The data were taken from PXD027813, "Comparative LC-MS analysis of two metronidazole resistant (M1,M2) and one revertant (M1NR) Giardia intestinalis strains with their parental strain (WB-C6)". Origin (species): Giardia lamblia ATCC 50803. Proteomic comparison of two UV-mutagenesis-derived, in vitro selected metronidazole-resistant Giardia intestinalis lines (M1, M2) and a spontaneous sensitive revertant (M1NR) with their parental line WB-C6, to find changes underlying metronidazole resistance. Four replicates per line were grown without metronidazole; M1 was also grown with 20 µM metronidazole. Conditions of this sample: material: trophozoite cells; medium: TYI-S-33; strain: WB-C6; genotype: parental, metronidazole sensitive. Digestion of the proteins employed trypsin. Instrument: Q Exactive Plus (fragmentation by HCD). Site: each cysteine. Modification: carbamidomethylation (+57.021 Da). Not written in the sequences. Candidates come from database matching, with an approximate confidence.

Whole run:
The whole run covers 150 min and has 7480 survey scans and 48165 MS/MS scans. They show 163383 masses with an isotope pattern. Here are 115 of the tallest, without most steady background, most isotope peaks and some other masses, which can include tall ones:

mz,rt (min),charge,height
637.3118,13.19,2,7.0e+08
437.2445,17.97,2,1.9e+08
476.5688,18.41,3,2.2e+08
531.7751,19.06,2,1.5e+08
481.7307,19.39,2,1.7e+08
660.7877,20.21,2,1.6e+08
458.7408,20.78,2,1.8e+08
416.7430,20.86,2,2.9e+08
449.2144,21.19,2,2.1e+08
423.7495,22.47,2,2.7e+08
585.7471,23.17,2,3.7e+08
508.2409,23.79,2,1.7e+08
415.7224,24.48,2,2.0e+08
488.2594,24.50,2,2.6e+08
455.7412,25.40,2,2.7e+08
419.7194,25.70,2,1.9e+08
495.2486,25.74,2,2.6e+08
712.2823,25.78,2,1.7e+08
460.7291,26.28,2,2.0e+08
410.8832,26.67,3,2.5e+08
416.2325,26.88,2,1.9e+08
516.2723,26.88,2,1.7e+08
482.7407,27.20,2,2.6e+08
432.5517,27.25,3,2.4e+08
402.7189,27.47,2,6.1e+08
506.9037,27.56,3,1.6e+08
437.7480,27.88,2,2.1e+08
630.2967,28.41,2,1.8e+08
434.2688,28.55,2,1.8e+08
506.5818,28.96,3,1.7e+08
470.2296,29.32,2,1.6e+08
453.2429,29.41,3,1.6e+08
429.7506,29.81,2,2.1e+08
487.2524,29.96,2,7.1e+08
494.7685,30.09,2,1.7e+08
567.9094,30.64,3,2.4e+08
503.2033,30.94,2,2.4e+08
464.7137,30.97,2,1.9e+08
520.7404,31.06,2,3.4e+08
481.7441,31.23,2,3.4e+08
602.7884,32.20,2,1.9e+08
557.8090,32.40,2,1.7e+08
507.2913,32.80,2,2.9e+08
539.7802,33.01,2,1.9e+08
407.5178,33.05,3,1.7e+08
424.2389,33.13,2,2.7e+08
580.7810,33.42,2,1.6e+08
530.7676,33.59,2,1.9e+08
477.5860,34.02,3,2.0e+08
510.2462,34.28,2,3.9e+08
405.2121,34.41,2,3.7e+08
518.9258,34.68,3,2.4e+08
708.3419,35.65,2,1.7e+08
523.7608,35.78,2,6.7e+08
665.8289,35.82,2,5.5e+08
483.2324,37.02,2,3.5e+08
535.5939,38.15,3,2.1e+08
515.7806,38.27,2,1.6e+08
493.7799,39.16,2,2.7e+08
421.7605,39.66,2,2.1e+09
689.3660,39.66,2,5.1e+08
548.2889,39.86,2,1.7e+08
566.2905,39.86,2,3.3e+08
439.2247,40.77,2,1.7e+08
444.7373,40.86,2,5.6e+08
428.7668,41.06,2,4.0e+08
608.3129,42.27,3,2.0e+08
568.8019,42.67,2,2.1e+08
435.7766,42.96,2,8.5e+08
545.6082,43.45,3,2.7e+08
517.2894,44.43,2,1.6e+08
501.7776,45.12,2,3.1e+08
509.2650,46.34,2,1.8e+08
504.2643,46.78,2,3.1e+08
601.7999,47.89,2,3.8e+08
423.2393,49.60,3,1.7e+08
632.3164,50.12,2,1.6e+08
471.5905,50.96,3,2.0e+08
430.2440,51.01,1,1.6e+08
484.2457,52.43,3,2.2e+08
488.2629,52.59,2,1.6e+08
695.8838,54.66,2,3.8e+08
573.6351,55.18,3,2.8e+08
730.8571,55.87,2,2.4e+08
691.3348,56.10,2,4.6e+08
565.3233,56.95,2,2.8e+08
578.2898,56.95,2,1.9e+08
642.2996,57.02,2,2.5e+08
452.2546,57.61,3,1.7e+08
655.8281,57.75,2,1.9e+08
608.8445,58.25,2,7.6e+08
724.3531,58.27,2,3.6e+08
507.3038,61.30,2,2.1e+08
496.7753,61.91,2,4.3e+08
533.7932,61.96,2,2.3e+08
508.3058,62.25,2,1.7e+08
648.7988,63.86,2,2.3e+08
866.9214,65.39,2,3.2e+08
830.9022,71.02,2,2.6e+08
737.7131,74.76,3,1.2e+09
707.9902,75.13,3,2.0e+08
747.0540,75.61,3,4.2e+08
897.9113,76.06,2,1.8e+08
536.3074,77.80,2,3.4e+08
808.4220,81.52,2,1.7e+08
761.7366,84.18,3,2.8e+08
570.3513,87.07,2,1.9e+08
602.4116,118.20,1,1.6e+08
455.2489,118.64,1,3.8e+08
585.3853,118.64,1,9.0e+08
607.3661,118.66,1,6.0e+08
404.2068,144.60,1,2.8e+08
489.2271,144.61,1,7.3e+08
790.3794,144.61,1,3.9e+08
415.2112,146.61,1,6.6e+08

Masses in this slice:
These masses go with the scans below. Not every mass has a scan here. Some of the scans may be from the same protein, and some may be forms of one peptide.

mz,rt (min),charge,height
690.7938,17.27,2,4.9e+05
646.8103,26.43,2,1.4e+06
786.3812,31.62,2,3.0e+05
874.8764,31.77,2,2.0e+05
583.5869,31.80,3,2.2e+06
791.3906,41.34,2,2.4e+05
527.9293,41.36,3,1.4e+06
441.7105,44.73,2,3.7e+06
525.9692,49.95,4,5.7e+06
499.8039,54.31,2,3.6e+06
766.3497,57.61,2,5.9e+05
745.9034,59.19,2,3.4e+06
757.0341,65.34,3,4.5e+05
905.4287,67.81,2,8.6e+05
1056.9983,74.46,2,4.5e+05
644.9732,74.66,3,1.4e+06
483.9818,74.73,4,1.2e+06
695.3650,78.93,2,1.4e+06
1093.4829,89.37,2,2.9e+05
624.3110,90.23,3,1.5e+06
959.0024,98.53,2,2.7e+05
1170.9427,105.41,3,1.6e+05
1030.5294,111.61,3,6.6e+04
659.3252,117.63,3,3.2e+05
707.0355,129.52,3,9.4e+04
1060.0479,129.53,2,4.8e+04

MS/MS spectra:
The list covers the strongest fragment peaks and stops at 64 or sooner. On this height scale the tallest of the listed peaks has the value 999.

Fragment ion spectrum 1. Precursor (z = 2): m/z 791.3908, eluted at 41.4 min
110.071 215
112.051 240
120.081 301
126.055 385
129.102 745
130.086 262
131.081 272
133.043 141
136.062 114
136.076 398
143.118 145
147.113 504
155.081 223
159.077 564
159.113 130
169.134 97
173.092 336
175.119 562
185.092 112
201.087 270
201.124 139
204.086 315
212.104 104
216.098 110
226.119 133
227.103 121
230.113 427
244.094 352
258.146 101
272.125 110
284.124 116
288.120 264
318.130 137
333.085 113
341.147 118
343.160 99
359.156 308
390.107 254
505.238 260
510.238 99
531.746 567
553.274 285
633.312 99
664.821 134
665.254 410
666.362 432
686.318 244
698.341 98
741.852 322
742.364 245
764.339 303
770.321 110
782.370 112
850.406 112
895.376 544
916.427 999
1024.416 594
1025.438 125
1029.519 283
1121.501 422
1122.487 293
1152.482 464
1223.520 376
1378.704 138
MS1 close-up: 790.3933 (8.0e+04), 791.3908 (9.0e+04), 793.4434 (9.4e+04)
Fragment matches: 110.071 H immonium, 129.102 y1-18, 130.086 y1-17, 131.081 a2, 147.113 y1, 159.077 b2, 212.104 b3-18, 230.113 b3, 258.146 y2-18, 284.124 internal PAD, 553.274 b6, 633.312 y5, 666.362 b7, 916.427 y8, 1029.519 y9
Best candidate: TGAVSHLPADDELEK (90%)
Another precursor seems to contribute: SAEAAQEMVCSGADR, 2+, precursor 791.34. Ions: 175.119 y1, 288.120 b3, 359.156 b4, 505.238 y5, 764.339 y7, 895.376 y8, 1024.416 y9, 1152.482 y10, 1223.520 y11

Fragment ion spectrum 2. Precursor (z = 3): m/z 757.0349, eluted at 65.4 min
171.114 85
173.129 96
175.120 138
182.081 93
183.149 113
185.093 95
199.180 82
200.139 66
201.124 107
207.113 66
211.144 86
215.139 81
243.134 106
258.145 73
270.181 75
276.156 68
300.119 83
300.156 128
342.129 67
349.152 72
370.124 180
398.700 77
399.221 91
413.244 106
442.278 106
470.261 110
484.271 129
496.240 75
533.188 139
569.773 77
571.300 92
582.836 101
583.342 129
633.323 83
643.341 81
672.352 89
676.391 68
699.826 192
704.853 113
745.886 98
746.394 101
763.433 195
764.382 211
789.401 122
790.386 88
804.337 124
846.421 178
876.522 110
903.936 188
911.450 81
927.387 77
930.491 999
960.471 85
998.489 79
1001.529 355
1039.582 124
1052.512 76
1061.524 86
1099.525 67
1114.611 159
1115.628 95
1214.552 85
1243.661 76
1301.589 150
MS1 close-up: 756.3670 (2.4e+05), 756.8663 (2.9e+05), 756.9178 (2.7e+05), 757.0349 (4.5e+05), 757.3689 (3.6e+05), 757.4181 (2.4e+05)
Fragment matches: 175.120 y1, 207.113 a2, 349.152 b3, 571.300 y10^2, 672.352 y12^2, 745.886 y13^2, 746.394 y13^2 iso1, 789.401 y14^2, 846.421 y15^2, 903.936 y16^2, 960.471 y17^2, 1052.512 y19-17^2
Best candidate: FSNLDNSFTTPTTPDADIRR with an M+1 precursor (90%)

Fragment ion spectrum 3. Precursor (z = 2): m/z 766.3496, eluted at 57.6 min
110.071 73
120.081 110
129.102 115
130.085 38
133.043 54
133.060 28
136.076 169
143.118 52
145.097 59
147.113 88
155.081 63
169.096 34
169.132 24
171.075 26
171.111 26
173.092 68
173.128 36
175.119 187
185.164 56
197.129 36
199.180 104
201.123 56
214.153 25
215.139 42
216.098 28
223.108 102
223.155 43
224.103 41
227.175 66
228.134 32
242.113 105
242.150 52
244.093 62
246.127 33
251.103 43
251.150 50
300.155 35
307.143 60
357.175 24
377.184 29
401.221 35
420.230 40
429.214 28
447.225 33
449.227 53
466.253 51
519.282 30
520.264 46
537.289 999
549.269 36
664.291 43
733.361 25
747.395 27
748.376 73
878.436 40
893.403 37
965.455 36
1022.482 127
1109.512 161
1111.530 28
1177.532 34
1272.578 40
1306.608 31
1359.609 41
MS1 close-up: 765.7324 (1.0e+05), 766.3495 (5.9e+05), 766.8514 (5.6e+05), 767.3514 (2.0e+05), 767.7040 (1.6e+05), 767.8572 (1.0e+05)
Fragment matches: 129.102 y1-18, 130.085 y1-17, 133.043 C(cam) immonium, 136.076 Y immonium, 145.097 a2, 147.113 y1, 155.081 b2-18, 173.092 b2, 242.113 b3-18, 307.143 y2, 420.230 y3, 549.269 y4, 664.291 y5, 878.436 y7, 965.455 y8, 1022.482 y9, 1109.512 y10, 1272.578 y11, 1359.609 y12
Best candidate: ATSYSGSITDELCK (99%)

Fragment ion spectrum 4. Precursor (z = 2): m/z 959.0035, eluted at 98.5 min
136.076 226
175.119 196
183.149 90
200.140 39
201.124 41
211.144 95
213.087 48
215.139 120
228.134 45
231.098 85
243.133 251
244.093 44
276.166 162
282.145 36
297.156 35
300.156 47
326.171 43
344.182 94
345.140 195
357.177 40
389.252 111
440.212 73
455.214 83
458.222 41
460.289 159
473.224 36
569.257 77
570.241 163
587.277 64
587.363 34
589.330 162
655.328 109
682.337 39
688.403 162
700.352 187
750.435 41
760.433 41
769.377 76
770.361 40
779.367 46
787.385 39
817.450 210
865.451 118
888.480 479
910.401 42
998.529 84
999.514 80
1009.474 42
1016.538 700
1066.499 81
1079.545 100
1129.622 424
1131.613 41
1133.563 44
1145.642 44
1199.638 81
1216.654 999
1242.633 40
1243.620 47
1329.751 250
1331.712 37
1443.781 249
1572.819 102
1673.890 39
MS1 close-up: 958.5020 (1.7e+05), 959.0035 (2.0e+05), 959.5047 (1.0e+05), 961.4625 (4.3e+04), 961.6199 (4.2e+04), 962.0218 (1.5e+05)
Fragment matches: 175.119 y1, 200.140 internal NL-28, 201.124 internal LS, 213.087 internal ET-18, 215.139 a2, 228.134 internal NL, 231.098 internal ET, 243.133 b2, 244.093 internal EN, 276.166 y2, 282.145 internal AEV-18, 300.156 internal AEV, 326.171 b3-18, 344.182 b3, 345.140 internal TEN, 357.177 internal ENL, 389.252 y3, 455.214 b4-18, 458.222 internal TENL, 460.289 y4, 473.224 b4, 569.257 b5-18, 570.241 b5-17, 589.330 y5, 682.337 b6-18, 688.403 y6, 700.352 b6, 769.377 b7-18, 770.361 b7-17, 787.385 b7, 817.450 y7, 888.480 y8, 998.529 y9-18, 999.514 y9-17, 1016.538 y9, 1129.622 y10, 1199.638 y11-17, 1216.654 y11, 1329.751 y12, 1443.781 y13, 1572.819 y14, 1673.890 y15
Best candidate: LETENLSLQAEVEALTR with an M+1 precursor (99%)

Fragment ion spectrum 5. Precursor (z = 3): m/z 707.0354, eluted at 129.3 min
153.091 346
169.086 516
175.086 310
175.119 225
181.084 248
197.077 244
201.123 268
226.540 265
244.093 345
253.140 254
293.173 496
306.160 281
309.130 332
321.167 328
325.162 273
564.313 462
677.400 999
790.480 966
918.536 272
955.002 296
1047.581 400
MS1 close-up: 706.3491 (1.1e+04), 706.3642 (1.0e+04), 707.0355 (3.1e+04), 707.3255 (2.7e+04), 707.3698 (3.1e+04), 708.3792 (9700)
Fragment matches: 175.119 y1, 201.123 internal VT, 244.093 b2, 564.313 y4, 677.400 y5, 790.480 y6, 918.536 y7, 1047.581 y8
Best candidate: NEGVTEELTVEQILEFLR (90%)

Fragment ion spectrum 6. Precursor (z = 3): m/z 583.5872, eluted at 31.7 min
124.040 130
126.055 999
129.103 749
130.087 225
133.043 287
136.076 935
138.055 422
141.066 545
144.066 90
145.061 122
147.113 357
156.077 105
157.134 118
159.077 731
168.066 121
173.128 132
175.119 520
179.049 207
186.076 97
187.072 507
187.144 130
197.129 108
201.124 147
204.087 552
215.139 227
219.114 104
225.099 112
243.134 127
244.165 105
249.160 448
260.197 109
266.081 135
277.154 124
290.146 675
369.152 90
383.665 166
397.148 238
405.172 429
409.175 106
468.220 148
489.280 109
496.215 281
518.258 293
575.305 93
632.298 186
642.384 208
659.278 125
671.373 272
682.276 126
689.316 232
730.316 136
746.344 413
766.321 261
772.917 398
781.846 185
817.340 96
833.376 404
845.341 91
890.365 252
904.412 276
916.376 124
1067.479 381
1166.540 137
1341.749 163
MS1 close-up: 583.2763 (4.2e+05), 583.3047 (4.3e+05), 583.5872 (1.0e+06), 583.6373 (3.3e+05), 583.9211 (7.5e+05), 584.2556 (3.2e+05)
Fragment matches: 136.076 Y immonium, 145.061 internal SG, 159.077 a2, 175.119 y1, 187.072 b2, 225.099 internal SH, 290.146 y2, 397.148 internal GDSH, 405.172 y3, 518.258 y4, 632.298 y5, 682.276 b7, 689.316 y6, 730.316 b15^2, 746.344 y7, 781.846 y15^2, 833.376 y8, 845.341 b8, 904.412 y9, 916.376 b9, 1067.479 y10, 1166.540 y11
Best candidate: GEGDSHVYASGGNLDDR (99%)

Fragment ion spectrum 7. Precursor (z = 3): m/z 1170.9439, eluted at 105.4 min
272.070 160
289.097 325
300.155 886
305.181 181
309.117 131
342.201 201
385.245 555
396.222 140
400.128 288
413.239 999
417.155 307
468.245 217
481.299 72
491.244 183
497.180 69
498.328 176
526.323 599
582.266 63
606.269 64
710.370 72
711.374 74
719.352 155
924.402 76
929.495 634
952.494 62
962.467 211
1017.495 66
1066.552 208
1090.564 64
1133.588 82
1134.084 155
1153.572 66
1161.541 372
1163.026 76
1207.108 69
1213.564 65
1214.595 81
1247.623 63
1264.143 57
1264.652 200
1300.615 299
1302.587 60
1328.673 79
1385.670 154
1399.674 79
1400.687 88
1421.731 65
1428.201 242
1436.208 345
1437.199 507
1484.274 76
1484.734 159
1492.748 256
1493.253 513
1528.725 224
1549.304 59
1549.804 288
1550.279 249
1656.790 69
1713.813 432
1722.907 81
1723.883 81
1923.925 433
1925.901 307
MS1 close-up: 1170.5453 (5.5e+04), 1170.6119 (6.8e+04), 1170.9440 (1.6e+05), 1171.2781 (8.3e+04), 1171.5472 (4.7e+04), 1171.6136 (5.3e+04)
Fragment matches: nothing assigned
Best candidate: none found
Some peaks fit a peptide that may have been co-isolated: QCQPIGQEVSCTLEELYTGK, 2+, precursor 1170.55. Ions: 289.097 b2, 305.181 y3, 417.155 b3, 468.245 y4, 710.370 y6, 952.494 y8, 1300.615 y11, 1399.674 y12, 1528.725 y13, 1923.925 y17

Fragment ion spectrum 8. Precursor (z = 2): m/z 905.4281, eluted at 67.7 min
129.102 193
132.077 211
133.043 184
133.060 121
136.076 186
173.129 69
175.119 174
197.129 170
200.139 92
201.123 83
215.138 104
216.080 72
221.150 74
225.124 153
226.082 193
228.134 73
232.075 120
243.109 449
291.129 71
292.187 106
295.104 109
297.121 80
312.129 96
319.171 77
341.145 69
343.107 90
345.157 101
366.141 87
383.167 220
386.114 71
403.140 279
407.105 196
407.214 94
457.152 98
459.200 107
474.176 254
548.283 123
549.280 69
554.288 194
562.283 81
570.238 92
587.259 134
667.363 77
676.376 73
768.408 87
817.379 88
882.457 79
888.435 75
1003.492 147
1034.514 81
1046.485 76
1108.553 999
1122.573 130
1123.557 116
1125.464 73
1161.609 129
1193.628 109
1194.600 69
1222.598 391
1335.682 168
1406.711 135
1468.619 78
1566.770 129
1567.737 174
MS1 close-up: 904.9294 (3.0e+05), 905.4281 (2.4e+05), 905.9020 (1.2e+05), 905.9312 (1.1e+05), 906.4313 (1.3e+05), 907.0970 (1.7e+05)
Fragment matches: 129.102 y1-18, 133.043 a1, 407.105 b3, 562.283 y6, 1161.609 y12
Best candidate: CMDLQSSNVVLSAEAGK with an M+1 precursor (60%)

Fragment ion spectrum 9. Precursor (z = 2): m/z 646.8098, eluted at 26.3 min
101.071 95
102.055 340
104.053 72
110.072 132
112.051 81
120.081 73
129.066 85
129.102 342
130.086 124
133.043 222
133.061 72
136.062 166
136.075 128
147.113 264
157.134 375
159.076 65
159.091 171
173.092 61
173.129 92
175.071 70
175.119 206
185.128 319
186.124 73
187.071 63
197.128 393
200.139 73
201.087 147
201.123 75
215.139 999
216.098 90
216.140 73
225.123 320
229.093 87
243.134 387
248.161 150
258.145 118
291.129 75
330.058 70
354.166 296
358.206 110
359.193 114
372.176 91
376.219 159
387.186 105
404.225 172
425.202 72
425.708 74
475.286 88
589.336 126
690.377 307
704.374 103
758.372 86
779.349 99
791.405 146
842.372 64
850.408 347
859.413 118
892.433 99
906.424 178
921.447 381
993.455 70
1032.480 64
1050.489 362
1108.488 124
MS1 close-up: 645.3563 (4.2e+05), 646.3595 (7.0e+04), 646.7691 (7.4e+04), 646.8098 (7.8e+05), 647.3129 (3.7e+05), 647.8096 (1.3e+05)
Fragment matches: 101.071 Q immonium, 102.055 a1, 129.102 y1-18, 130.086 y1-17, 133.043 C(cam) immonium, 147.113 y1, 173.092 internal EA-28, 201.087 internal EA, 215.139 a2, 216.098 internal TN, 216.140 a2 iso1, 225.123 b2-18, 243.134 b2, 248.161 y2, 354.166 b3-18, 358.206 y3-18, 359.193 y3-17, 372.176 b3, 376.219 y3, 425.202 b4-18, 425.708 y7^2, 475.286 y4, 589.336 y5, 690.377 y6, 850.408 y7, 921.447 y8, 1032.480 y9-18, 1050.489 y9
Best candidate: EIEACTNVQTK (99%)

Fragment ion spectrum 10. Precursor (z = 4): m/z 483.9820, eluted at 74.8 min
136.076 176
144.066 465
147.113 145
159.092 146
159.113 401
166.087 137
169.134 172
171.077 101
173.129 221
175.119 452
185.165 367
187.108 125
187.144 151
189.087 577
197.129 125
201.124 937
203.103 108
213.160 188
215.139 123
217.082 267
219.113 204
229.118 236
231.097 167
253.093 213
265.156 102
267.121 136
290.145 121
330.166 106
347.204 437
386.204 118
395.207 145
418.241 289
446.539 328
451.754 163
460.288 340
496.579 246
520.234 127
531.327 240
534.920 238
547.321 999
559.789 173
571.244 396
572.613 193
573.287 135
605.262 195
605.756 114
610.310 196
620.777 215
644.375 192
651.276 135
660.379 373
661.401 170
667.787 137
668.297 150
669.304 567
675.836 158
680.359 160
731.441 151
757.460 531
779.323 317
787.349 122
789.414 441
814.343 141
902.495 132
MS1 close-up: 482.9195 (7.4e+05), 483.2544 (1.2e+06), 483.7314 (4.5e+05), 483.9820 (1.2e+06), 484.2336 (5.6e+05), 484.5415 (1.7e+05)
Fragment matches: 175.119 y1, 189.087 a2, 217.082 b2, 290.145 y2, 330.166 b3, 386.204 y6-18^2, 395.207 y6^2, 418.241 y3, 451.754 y7^2, 496.579 y12^3, 531.327 y4, 534.920 y13^3, 559.789 y9^2, 572.613 y14^3, 610.310 y10^2, 675.836 y11^2, 789.414 y6, 814.343 b7, 902.495 y7
Best candidate: DTIDHMTSEIEELKDR with an M+1 precursor (99%)

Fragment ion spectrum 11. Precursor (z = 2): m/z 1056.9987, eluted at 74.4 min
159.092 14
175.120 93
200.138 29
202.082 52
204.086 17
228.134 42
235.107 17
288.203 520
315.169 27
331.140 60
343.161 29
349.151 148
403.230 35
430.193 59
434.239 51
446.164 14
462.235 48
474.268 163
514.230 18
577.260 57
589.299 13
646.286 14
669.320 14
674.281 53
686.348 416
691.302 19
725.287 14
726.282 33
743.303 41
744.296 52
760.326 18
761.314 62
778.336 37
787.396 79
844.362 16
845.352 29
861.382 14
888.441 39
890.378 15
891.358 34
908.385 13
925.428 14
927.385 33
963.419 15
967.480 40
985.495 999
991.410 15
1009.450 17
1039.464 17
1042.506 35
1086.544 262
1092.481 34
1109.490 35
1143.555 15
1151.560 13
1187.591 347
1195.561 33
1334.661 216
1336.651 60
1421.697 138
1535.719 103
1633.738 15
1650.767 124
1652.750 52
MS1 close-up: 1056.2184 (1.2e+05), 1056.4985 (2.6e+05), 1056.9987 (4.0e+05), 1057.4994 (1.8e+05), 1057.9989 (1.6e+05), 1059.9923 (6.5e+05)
Fragment matches: 175.120 y1, 200.138 internal NL-28, 202.082 internal SN, 228.134 internal NL, 235.107 b2, 288.203 y2, 315.169 internal SNL, 331.140 b3-18, 343.161 internal NLD, 349.151 b3, 403.230 y3, 430.193 internal SNLD, 434.239 a4, 462.235 b4, 474.268 y4, 577.260 b5, 589.299 y5, 669.320 y6-17, 674.281 b6-17, 686.348 y6, 691.302 b6, 760.326 b7-18, 761.314 b7-17, 778.336 b7, 787.396 y7, 888.441 y8, 908.385 b8-17, 967.480 y9-18, 985.495 y9, 1086.544 y10, 1109.490 b10-18, 1187.591 y11, 1334.661 y12, 1421.697 y13, 1633.738 y15-17, 1650.767 y15
Best candidate: FSNLDNSFTTPTTPDADIR with an M+1 precursor (99%)

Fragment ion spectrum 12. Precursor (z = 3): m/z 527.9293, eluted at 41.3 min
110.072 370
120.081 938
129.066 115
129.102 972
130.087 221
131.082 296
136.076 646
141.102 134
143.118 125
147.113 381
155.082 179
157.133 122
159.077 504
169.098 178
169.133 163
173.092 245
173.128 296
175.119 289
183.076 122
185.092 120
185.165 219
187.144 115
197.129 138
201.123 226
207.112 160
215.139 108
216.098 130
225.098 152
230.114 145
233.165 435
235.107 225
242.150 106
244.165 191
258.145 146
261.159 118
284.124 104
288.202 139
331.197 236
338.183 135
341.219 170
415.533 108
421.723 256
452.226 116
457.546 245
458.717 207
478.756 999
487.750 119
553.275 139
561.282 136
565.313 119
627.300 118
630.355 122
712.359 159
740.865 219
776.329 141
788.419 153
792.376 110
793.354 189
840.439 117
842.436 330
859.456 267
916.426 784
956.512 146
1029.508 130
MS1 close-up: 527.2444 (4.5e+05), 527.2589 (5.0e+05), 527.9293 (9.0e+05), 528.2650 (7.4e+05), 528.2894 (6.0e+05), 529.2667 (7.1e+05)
The same neutral mass as scan 1, at another charge and at about the same time. Shared peaks include that scan's b2, b3, b6, y1, y8 and y9.
Fragment matches: 110.072 H immonium, 129.102 y1-18, 130.087 y1-17, 131.082 a2, 147.113 y1, 159.077 b2, 230.114 b3, 258.145 y2-18, 284.124 internal PAD, 338.183 internal SHL, 458.717 y8^2, 553.275 b6, 627.300 y11^2, 712.359 y13^2, 740.865 y14^2, 916.426 y8, 1029.508 y9
Best candidate: TGAVSHLPADDELEK (99%)

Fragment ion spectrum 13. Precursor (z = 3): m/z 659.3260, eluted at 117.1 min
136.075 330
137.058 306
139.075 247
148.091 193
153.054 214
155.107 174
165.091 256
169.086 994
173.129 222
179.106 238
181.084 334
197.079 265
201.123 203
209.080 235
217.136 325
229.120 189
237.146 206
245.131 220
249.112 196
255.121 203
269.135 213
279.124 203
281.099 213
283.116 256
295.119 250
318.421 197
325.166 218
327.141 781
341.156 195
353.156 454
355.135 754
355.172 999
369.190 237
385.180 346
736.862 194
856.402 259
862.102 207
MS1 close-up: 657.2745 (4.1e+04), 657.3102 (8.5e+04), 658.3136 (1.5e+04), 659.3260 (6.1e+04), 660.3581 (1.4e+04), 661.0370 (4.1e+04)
Fragment matches: nothing assigned
Best candidate: no confident match

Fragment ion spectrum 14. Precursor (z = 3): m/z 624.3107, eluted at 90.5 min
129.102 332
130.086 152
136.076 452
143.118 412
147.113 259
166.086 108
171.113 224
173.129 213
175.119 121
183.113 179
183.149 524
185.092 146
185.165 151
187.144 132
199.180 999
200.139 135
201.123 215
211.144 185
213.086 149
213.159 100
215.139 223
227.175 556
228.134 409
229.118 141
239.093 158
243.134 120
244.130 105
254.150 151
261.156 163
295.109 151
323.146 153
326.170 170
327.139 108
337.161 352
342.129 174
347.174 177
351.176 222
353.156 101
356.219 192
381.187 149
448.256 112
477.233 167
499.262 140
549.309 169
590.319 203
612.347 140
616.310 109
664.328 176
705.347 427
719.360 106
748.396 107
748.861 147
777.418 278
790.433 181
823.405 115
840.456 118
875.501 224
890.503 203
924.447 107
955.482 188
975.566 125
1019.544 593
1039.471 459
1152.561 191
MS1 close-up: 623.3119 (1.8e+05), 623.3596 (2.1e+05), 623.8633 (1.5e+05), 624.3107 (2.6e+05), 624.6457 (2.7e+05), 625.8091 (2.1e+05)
Fragment matches: 129.102 y1-18, 130.086 y1-17, 147.113 y1, 200.139 a2, 228.134 b2, 499.262 y4, 612.347 y5, 705.347 y12^2, 748.861 y13^2, 840.456 y7, 955.482 y8
Best candidate: LNFSPDEIDDILSHQK (99%)

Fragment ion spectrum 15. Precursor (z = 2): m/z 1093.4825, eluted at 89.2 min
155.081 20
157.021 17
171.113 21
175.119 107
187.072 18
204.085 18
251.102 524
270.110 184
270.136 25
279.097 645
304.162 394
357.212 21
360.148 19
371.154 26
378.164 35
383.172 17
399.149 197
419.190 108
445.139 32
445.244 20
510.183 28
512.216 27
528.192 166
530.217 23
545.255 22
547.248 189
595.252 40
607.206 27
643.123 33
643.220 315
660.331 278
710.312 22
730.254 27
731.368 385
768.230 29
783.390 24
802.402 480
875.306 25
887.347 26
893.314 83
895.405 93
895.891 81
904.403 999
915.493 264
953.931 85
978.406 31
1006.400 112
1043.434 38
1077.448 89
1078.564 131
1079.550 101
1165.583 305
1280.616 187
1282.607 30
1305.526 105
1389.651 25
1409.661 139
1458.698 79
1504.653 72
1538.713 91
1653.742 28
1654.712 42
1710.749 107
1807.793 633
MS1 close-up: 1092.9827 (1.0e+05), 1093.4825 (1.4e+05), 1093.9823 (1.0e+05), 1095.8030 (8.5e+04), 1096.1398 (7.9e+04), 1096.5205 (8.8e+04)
Fragment matches: 155.081 internal PG, 175.119 y1, 251.102 a2, 270.110 internal PGD, 279.097 b2, 304.162 y2, 378.164 b3, 399.149 internal PGDE, 419.190 y3, 528.192 internal PGDEE, 530.217 y4-17, 547.248 y4, 643.220 internal PGDEED, 660.331 y5, 731.368 y6, 802.402 y7, 887.347 b8-18, 895.405 y16-18^2, 895.891 y16-17^2, 904.403 y16^2, 915.493 y8, 953.931 y17^2, 1078.564 y9, 1165.583 y10, 1280.616 y11, 1409.661 y12, 1538.713 y13, 1653.742 y14, 1710.749 y15, 1807.793 y16
Best candidate: DYVPGDEEDSYLAALQDER with an M+1 precursor (99%)

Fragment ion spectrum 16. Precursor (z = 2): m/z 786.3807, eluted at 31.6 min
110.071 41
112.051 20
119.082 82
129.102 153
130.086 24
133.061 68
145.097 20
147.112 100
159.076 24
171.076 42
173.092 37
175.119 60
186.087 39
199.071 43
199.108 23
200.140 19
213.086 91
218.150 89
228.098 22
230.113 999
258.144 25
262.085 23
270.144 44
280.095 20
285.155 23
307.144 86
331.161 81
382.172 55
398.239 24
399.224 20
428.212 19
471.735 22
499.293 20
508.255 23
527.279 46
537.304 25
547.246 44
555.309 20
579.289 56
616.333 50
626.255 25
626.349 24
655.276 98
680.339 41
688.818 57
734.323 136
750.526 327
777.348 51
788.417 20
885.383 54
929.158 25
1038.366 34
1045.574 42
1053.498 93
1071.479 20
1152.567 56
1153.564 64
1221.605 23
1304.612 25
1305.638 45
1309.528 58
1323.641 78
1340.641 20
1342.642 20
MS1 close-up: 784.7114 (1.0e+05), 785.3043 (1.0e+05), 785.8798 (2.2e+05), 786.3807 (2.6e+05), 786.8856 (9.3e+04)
Fragment matches: nothing assigned
Best candidate: none found

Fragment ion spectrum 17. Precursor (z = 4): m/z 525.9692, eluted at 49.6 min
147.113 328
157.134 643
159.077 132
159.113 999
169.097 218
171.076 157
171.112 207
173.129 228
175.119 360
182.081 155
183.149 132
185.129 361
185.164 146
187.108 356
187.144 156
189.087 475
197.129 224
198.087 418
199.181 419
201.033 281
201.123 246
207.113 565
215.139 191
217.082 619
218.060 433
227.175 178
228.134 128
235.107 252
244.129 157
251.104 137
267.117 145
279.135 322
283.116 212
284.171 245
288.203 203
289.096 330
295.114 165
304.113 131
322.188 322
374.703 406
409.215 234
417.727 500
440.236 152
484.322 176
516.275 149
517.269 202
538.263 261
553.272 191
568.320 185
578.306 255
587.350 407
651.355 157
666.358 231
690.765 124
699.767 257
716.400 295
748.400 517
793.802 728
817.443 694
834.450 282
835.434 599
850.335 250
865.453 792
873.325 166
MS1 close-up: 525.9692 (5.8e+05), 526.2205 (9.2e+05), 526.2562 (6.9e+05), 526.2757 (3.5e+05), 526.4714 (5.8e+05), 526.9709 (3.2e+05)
Fragment matches: nothing assigned
Best candidate: not identified

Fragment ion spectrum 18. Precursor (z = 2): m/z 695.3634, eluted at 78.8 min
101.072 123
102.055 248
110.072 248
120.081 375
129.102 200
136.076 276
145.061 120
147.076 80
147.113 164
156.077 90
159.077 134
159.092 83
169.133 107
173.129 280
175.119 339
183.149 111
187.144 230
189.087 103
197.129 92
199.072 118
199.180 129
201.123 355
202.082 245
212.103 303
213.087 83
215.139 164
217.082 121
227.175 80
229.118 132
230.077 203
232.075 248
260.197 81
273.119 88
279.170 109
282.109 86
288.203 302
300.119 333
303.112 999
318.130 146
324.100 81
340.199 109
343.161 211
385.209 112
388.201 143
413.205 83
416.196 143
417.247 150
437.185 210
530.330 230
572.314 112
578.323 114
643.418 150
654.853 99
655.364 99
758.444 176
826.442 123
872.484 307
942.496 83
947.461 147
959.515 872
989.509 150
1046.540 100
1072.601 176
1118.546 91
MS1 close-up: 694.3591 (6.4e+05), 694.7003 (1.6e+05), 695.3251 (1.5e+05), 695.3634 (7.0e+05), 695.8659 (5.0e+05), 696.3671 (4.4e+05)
Fragment matches: 102.055 a1, 175.119 y1, 189.087 a2, 199.072 b2-18, 217.082 b2, 288.203 y2, 300.119 b3-18, 318.130 b3, 343.161 internal NDI, 413.205 b4-18, 417.247 y3, 530.330 y4, 578.323 y10-18^2, 643.418 y5, 758.444 y6, 872.484 y7, 942.496 y8-17, 959.515 y8, 1072.601 y9
Best candidate: ESTLSNDILELR (99%)

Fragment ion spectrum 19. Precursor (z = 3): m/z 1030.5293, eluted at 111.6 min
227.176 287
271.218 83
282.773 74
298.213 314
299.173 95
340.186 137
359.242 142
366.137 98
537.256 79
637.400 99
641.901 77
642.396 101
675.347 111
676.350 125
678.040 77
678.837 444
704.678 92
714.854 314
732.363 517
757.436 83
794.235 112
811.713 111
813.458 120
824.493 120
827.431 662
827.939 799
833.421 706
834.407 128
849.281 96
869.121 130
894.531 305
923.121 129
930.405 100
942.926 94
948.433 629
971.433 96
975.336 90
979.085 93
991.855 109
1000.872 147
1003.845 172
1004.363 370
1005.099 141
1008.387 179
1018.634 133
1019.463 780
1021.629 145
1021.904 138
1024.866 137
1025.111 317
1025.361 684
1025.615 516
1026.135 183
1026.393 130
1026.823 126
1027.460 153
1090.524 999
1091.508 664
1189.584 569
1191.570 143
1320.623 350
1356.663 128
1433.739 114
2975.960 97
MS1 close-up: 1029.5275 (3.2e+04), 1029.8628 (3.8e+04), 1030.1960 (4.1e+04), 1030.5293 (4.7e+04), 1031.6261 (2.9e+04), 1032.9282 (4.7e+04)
Fragment matches: 227.176 b2, 298.213 b3, 299.173 internal NAL, 340.186 internal PLE, 359.242 y3, 537.256 y11-17^2, 637.400 b6, 675.347 y6, 676.350 y6 iso1, 732.363 y7, 833.421 y8, 894.531 b9, 948.433 y9, 1019.463 y10, 1090.524 y11, 1189.584 y12, 1320.623 y13
Best candidate: LLAPLESGITTDTGVNALMVAADTGSNDALR with an M+3 precursor (90%)

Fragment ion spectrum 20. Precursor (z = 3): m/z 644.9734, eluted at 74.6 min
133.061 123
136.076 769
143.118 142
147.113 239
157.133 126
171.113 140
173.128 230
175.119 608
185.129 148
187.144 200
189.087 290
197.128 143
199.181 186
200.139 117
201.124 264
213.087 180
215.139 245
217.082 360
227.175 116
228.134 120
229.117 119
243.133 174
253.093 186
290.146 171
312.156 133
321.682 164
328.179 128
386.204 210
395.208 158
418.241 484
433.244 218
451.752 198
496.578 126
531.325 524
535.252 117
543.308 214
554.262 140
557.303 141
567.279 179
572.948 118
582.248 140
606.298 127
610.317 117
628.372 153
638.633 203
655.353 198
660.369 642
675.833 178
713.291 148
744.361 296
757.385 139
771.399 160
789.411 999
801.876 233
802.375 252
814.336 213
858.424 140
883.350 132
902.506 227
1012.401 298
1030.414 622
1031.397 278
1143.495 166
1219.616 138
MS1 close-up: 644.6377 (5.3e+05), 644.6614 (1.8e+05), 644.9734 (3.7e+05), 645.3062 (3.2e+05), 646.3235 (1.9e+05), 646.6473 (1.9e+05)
Fragment matches: 175.119 y1, 187.144 internal TI-28, 189.087 a2, 197.128 internal TI-18, 201.124 internal ID-28, 215.139 internal TI, 217.082 b2, 229.117 internal ID, 243.133 internal EI, 253.093 internal DH, 290.146 y2, 312.156 b3-18, 321.682 y5-18^2, 386.204 y6-18^2, 395.208 y6^2, 418.241 y3, 451.752 y7^2, 531.325 y4, 582.248 b5, 606.298 y15^3, 610.317 y10^2, 638.633 parent-18^3, 660.369 y5, 675.833 y11^2, 713.291 b6, 744.361 y12^2, 771.399 y6-18, 789.411 y6, 801.876 y13^2, 802.375 y13^2 iso1, 814.336 b7, 858.424 y14^2, 1012.401 b9-18, 1030.414 b9, 1143.495 b10, 1219.616 y10
Best candidate: DTIDHMTSEIEELKDR with an M+1 precursor (99%)

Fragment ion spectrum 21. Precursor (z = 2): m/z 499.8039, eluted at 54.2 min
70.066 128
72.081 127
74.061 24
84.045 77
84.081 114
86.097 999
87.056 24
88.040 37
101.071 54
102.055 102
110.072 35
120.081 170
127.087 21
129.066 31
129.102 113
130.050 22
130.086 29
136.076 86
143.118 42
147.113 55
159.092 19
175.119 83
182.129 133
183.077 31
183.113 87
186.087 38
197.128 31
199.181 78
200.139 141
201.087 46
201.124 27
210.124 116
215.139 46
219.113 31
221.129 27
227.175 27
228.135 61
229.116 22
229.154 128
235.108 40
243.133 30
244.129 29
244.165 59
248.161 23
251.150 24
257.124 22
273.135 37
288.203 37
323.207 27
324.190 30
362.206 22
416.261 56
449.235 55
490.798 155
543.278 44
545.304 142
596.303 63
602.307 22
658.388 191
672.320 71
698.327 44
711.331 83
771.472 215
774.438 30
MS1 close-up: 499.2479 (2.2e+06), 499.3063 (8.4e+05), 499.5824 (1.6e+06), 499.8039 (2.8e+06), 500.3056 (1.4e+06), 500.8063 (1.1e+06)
Fragment matches: 72.081 V immonium, 84.045 E-18 immonium, 86.097 L/I immonium, 101.071 a1, 102.055 E immonium, 175.119 y1, 199.181 internal IL-28, 200.139 a2, 210.124 b2-18, 215.139 internal LE-28, 227.175 internal IL, 228.135 b2, 243.133 internal LE, 288.203 y2, 323.207 b3-18, 324.190 b3-17, 416.261 y3, 490.798 parent-18^2, 545.304 y4, 658.388 y5, 771.472 y6
Best candidate: QVILEQLR (99%)

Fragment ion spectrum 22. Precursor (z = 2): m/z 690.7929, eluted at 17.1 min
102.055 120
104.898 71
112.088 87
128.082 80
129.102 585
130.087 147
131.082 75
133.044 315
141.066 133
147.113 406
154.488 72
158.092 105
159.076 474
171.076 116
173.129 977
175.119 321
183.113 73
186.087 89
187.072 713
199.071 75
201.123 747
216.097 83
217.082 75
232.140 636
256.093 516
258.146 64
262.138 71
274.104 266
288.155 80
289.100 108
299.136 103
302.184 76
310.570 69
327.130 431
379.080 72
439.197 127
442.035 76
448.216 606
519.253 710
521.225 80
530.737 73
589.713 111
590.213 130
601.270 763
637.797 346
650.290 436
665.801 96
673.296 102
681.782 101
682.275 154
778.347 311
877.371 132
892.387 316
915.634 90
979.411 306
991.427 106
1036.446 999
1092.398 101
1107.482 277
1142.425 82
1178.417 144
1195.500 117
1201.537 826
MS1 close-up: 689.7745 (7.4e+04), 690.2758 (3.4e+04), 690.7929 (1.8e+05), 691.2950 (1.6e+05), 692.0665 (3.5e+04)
Fragment matches: 102.055 E immonium, 112.088 R-17 immonium, 158.092 y1-17, 159.076 a2, 175.119 y1, 187.072 b2, 199.071 internal ES-18, 216.097 internal SAG, 217.082 internal ES, 232.140 y2, 256.093 b3-18, 274.104 b3, 327.130 b4-18, 448.216 y4, 519.253 y5, 650.290 y6, 681.782 parent-18^2, 682.275 parent-17^2, 778.347 y7, 892.387 y8, 979.411 y9, 1036.446 y10, 1107.482 y11
Best candidate: GESAGSNQMASEGR (99%)

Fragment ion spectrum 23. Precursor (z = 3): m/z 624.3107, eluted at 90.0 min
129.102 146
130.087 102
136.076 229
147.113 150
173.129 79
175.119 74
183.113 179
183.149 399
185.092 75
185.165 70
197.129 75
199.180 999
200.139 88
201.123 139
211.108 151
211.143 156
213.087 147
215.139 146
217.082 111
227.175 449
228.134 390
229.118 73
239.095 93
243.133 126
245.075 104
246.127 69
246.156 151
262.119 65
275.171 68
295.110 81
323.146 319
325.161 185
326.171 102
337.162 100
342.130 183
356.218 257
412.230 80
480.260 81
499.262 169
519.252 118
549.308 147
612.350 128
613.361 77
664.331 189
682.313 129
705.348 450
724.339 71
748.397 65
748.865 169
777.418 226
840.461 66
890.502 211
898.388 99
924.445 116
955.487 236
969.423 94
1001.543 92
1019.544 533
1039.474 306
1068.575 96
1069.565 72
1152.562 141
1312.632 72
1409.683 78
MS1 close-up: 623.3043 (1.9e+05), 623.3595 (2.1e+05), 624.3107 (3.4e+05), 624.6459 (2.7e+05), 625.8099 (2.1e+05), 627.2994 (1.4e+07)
Same precursor as scan 14. The peaks in common include that scan's b2, y1, y4, y5, y7, y8, y12^2 and y13^2.
Fragment matches: 129.102 y1-18, 130.087 y1-17, 147.113 y1, 200.139 a2, 211.108 b2-17, 228.134 b2, 275.171 y2, 342.130 internal PDE, 412.230 y3, 499.262 y4, 612.350 y5, 705.348 y12^2, 748.865 y13^2, 840.461 y7, 955.487 y8, 1068.575 y9, 1312.632 y11, 1409.683 y12
Best candidate: LNFSPDEIDDILSHQK (99%)

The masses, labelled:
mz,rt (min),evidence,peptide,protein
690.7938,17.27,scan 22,GESAGSNQMASEGR,Ankyrin repeat protein 1 (A8BEL1)
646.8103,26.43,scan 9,EIEACTNVQTK,Ankyrin repeat protein 1 (A8BEL1)
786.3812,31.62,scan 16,unknown,-
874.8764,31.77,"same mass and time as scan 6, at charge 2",GEGDSHVYASGGNLDDR,Ankyrin repeat protein 1 (A8BEL1)
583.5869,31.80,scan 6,GEGDSHVYASGGNLDDR,Ankyrin repeat protein 1 (A8BEL1)
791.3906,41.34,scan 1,TGAVSHLPADDELEK,Ankyrin repeat protein 1 (A8BEL1)
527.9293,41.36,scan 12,TGAVSHLPADDELEK,Ankyrin repeat protein 1 (A8BEL1)
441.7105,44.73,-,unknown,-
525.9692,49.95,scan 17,unknown,-
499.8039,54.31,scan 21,QVILEQLR,Ankyrin repeat protein 1 (A8BEL1)
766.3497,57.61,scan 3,ATSYSGSITDELCK,Ankyrin repeat protein 1 (A8BEL1)
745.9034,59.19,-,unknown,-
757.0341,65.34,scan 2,FSNLDNSFTTPTTPDADIRR with an M+1 precursor,Ankyrin repeat protein 1 (A8BEL1)
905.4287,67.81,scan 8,CMDLQSSNVVLSAEAGK with an M+1 precursor (uncertain),"Ankyrin repeat protein 1 (A8BEL1), if the peptide is right"
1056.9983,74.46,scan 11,FSNLDNSFTTPTTPDADIR with an M+1 precursor,Ankyrin repeat protein 1 (A8BEL1)
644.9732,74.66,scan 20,DTIDHMTSEIEELKDR with an M+1 precursor,Ankyrin repeat protein 1 (A8BEL1)
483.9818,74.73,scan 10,DTIDHMTSEIEELKDR with an M+1 precursor,Ankyrin repeat protein 1 (A8BEL1)
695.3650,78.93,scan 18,ESTLSNDILELR,Ankyrin repeat protein 1 (A8BEL1)
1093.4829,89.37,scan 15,DYVPGDEEDSYLAALQDER with an M+1 precursor,Ankyrin repeat protein 1 (A8BEL1)
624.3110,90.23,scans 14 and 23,LNFSPDEIDDILSHQK,Ankyrin repeat protein 1 (A8BEL1)
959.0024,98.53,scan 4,LETENLSLQAEVEALTR with an M+1 precursor,Ankyrin repeat protein 1 (A8BEL1)
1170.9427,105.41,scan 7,unknown,-
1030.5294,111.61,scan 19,LLAPLESGITTDTGVNALMVAADTGSNDALR with an M+3 precursor,Ankyrin repeat protein 1 (A8BEL1)
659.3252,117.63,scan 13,unknown,-
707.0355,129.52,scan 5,NEGVTEELTVEQILEFLR,Ankyrin repeat protein 1 (A8BEL1)
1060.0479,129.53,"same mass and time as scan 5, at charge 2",NEGVTEELTVEQILEFLR,Ankyrin repeat protein 1 (A8BEL1)

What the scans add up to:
- Scans 1, 2, 3, 4, 5, 6, 9, 10, 11, 12, 14, 15, 18, 19, 20, 21, 22 and 23: 15 peptides of Ankyrin repeat protein 1 (GL50803_00137684, A8BEL1). These scans cover residues 86-116, 353-372, 416-433, 516-532, 609-622, 684-691, 709-724, 732-743, 795-810, 837-851, 936-946, 964-994 and 1022-1040 of its 1336 residues. Scan 8 may belong here too.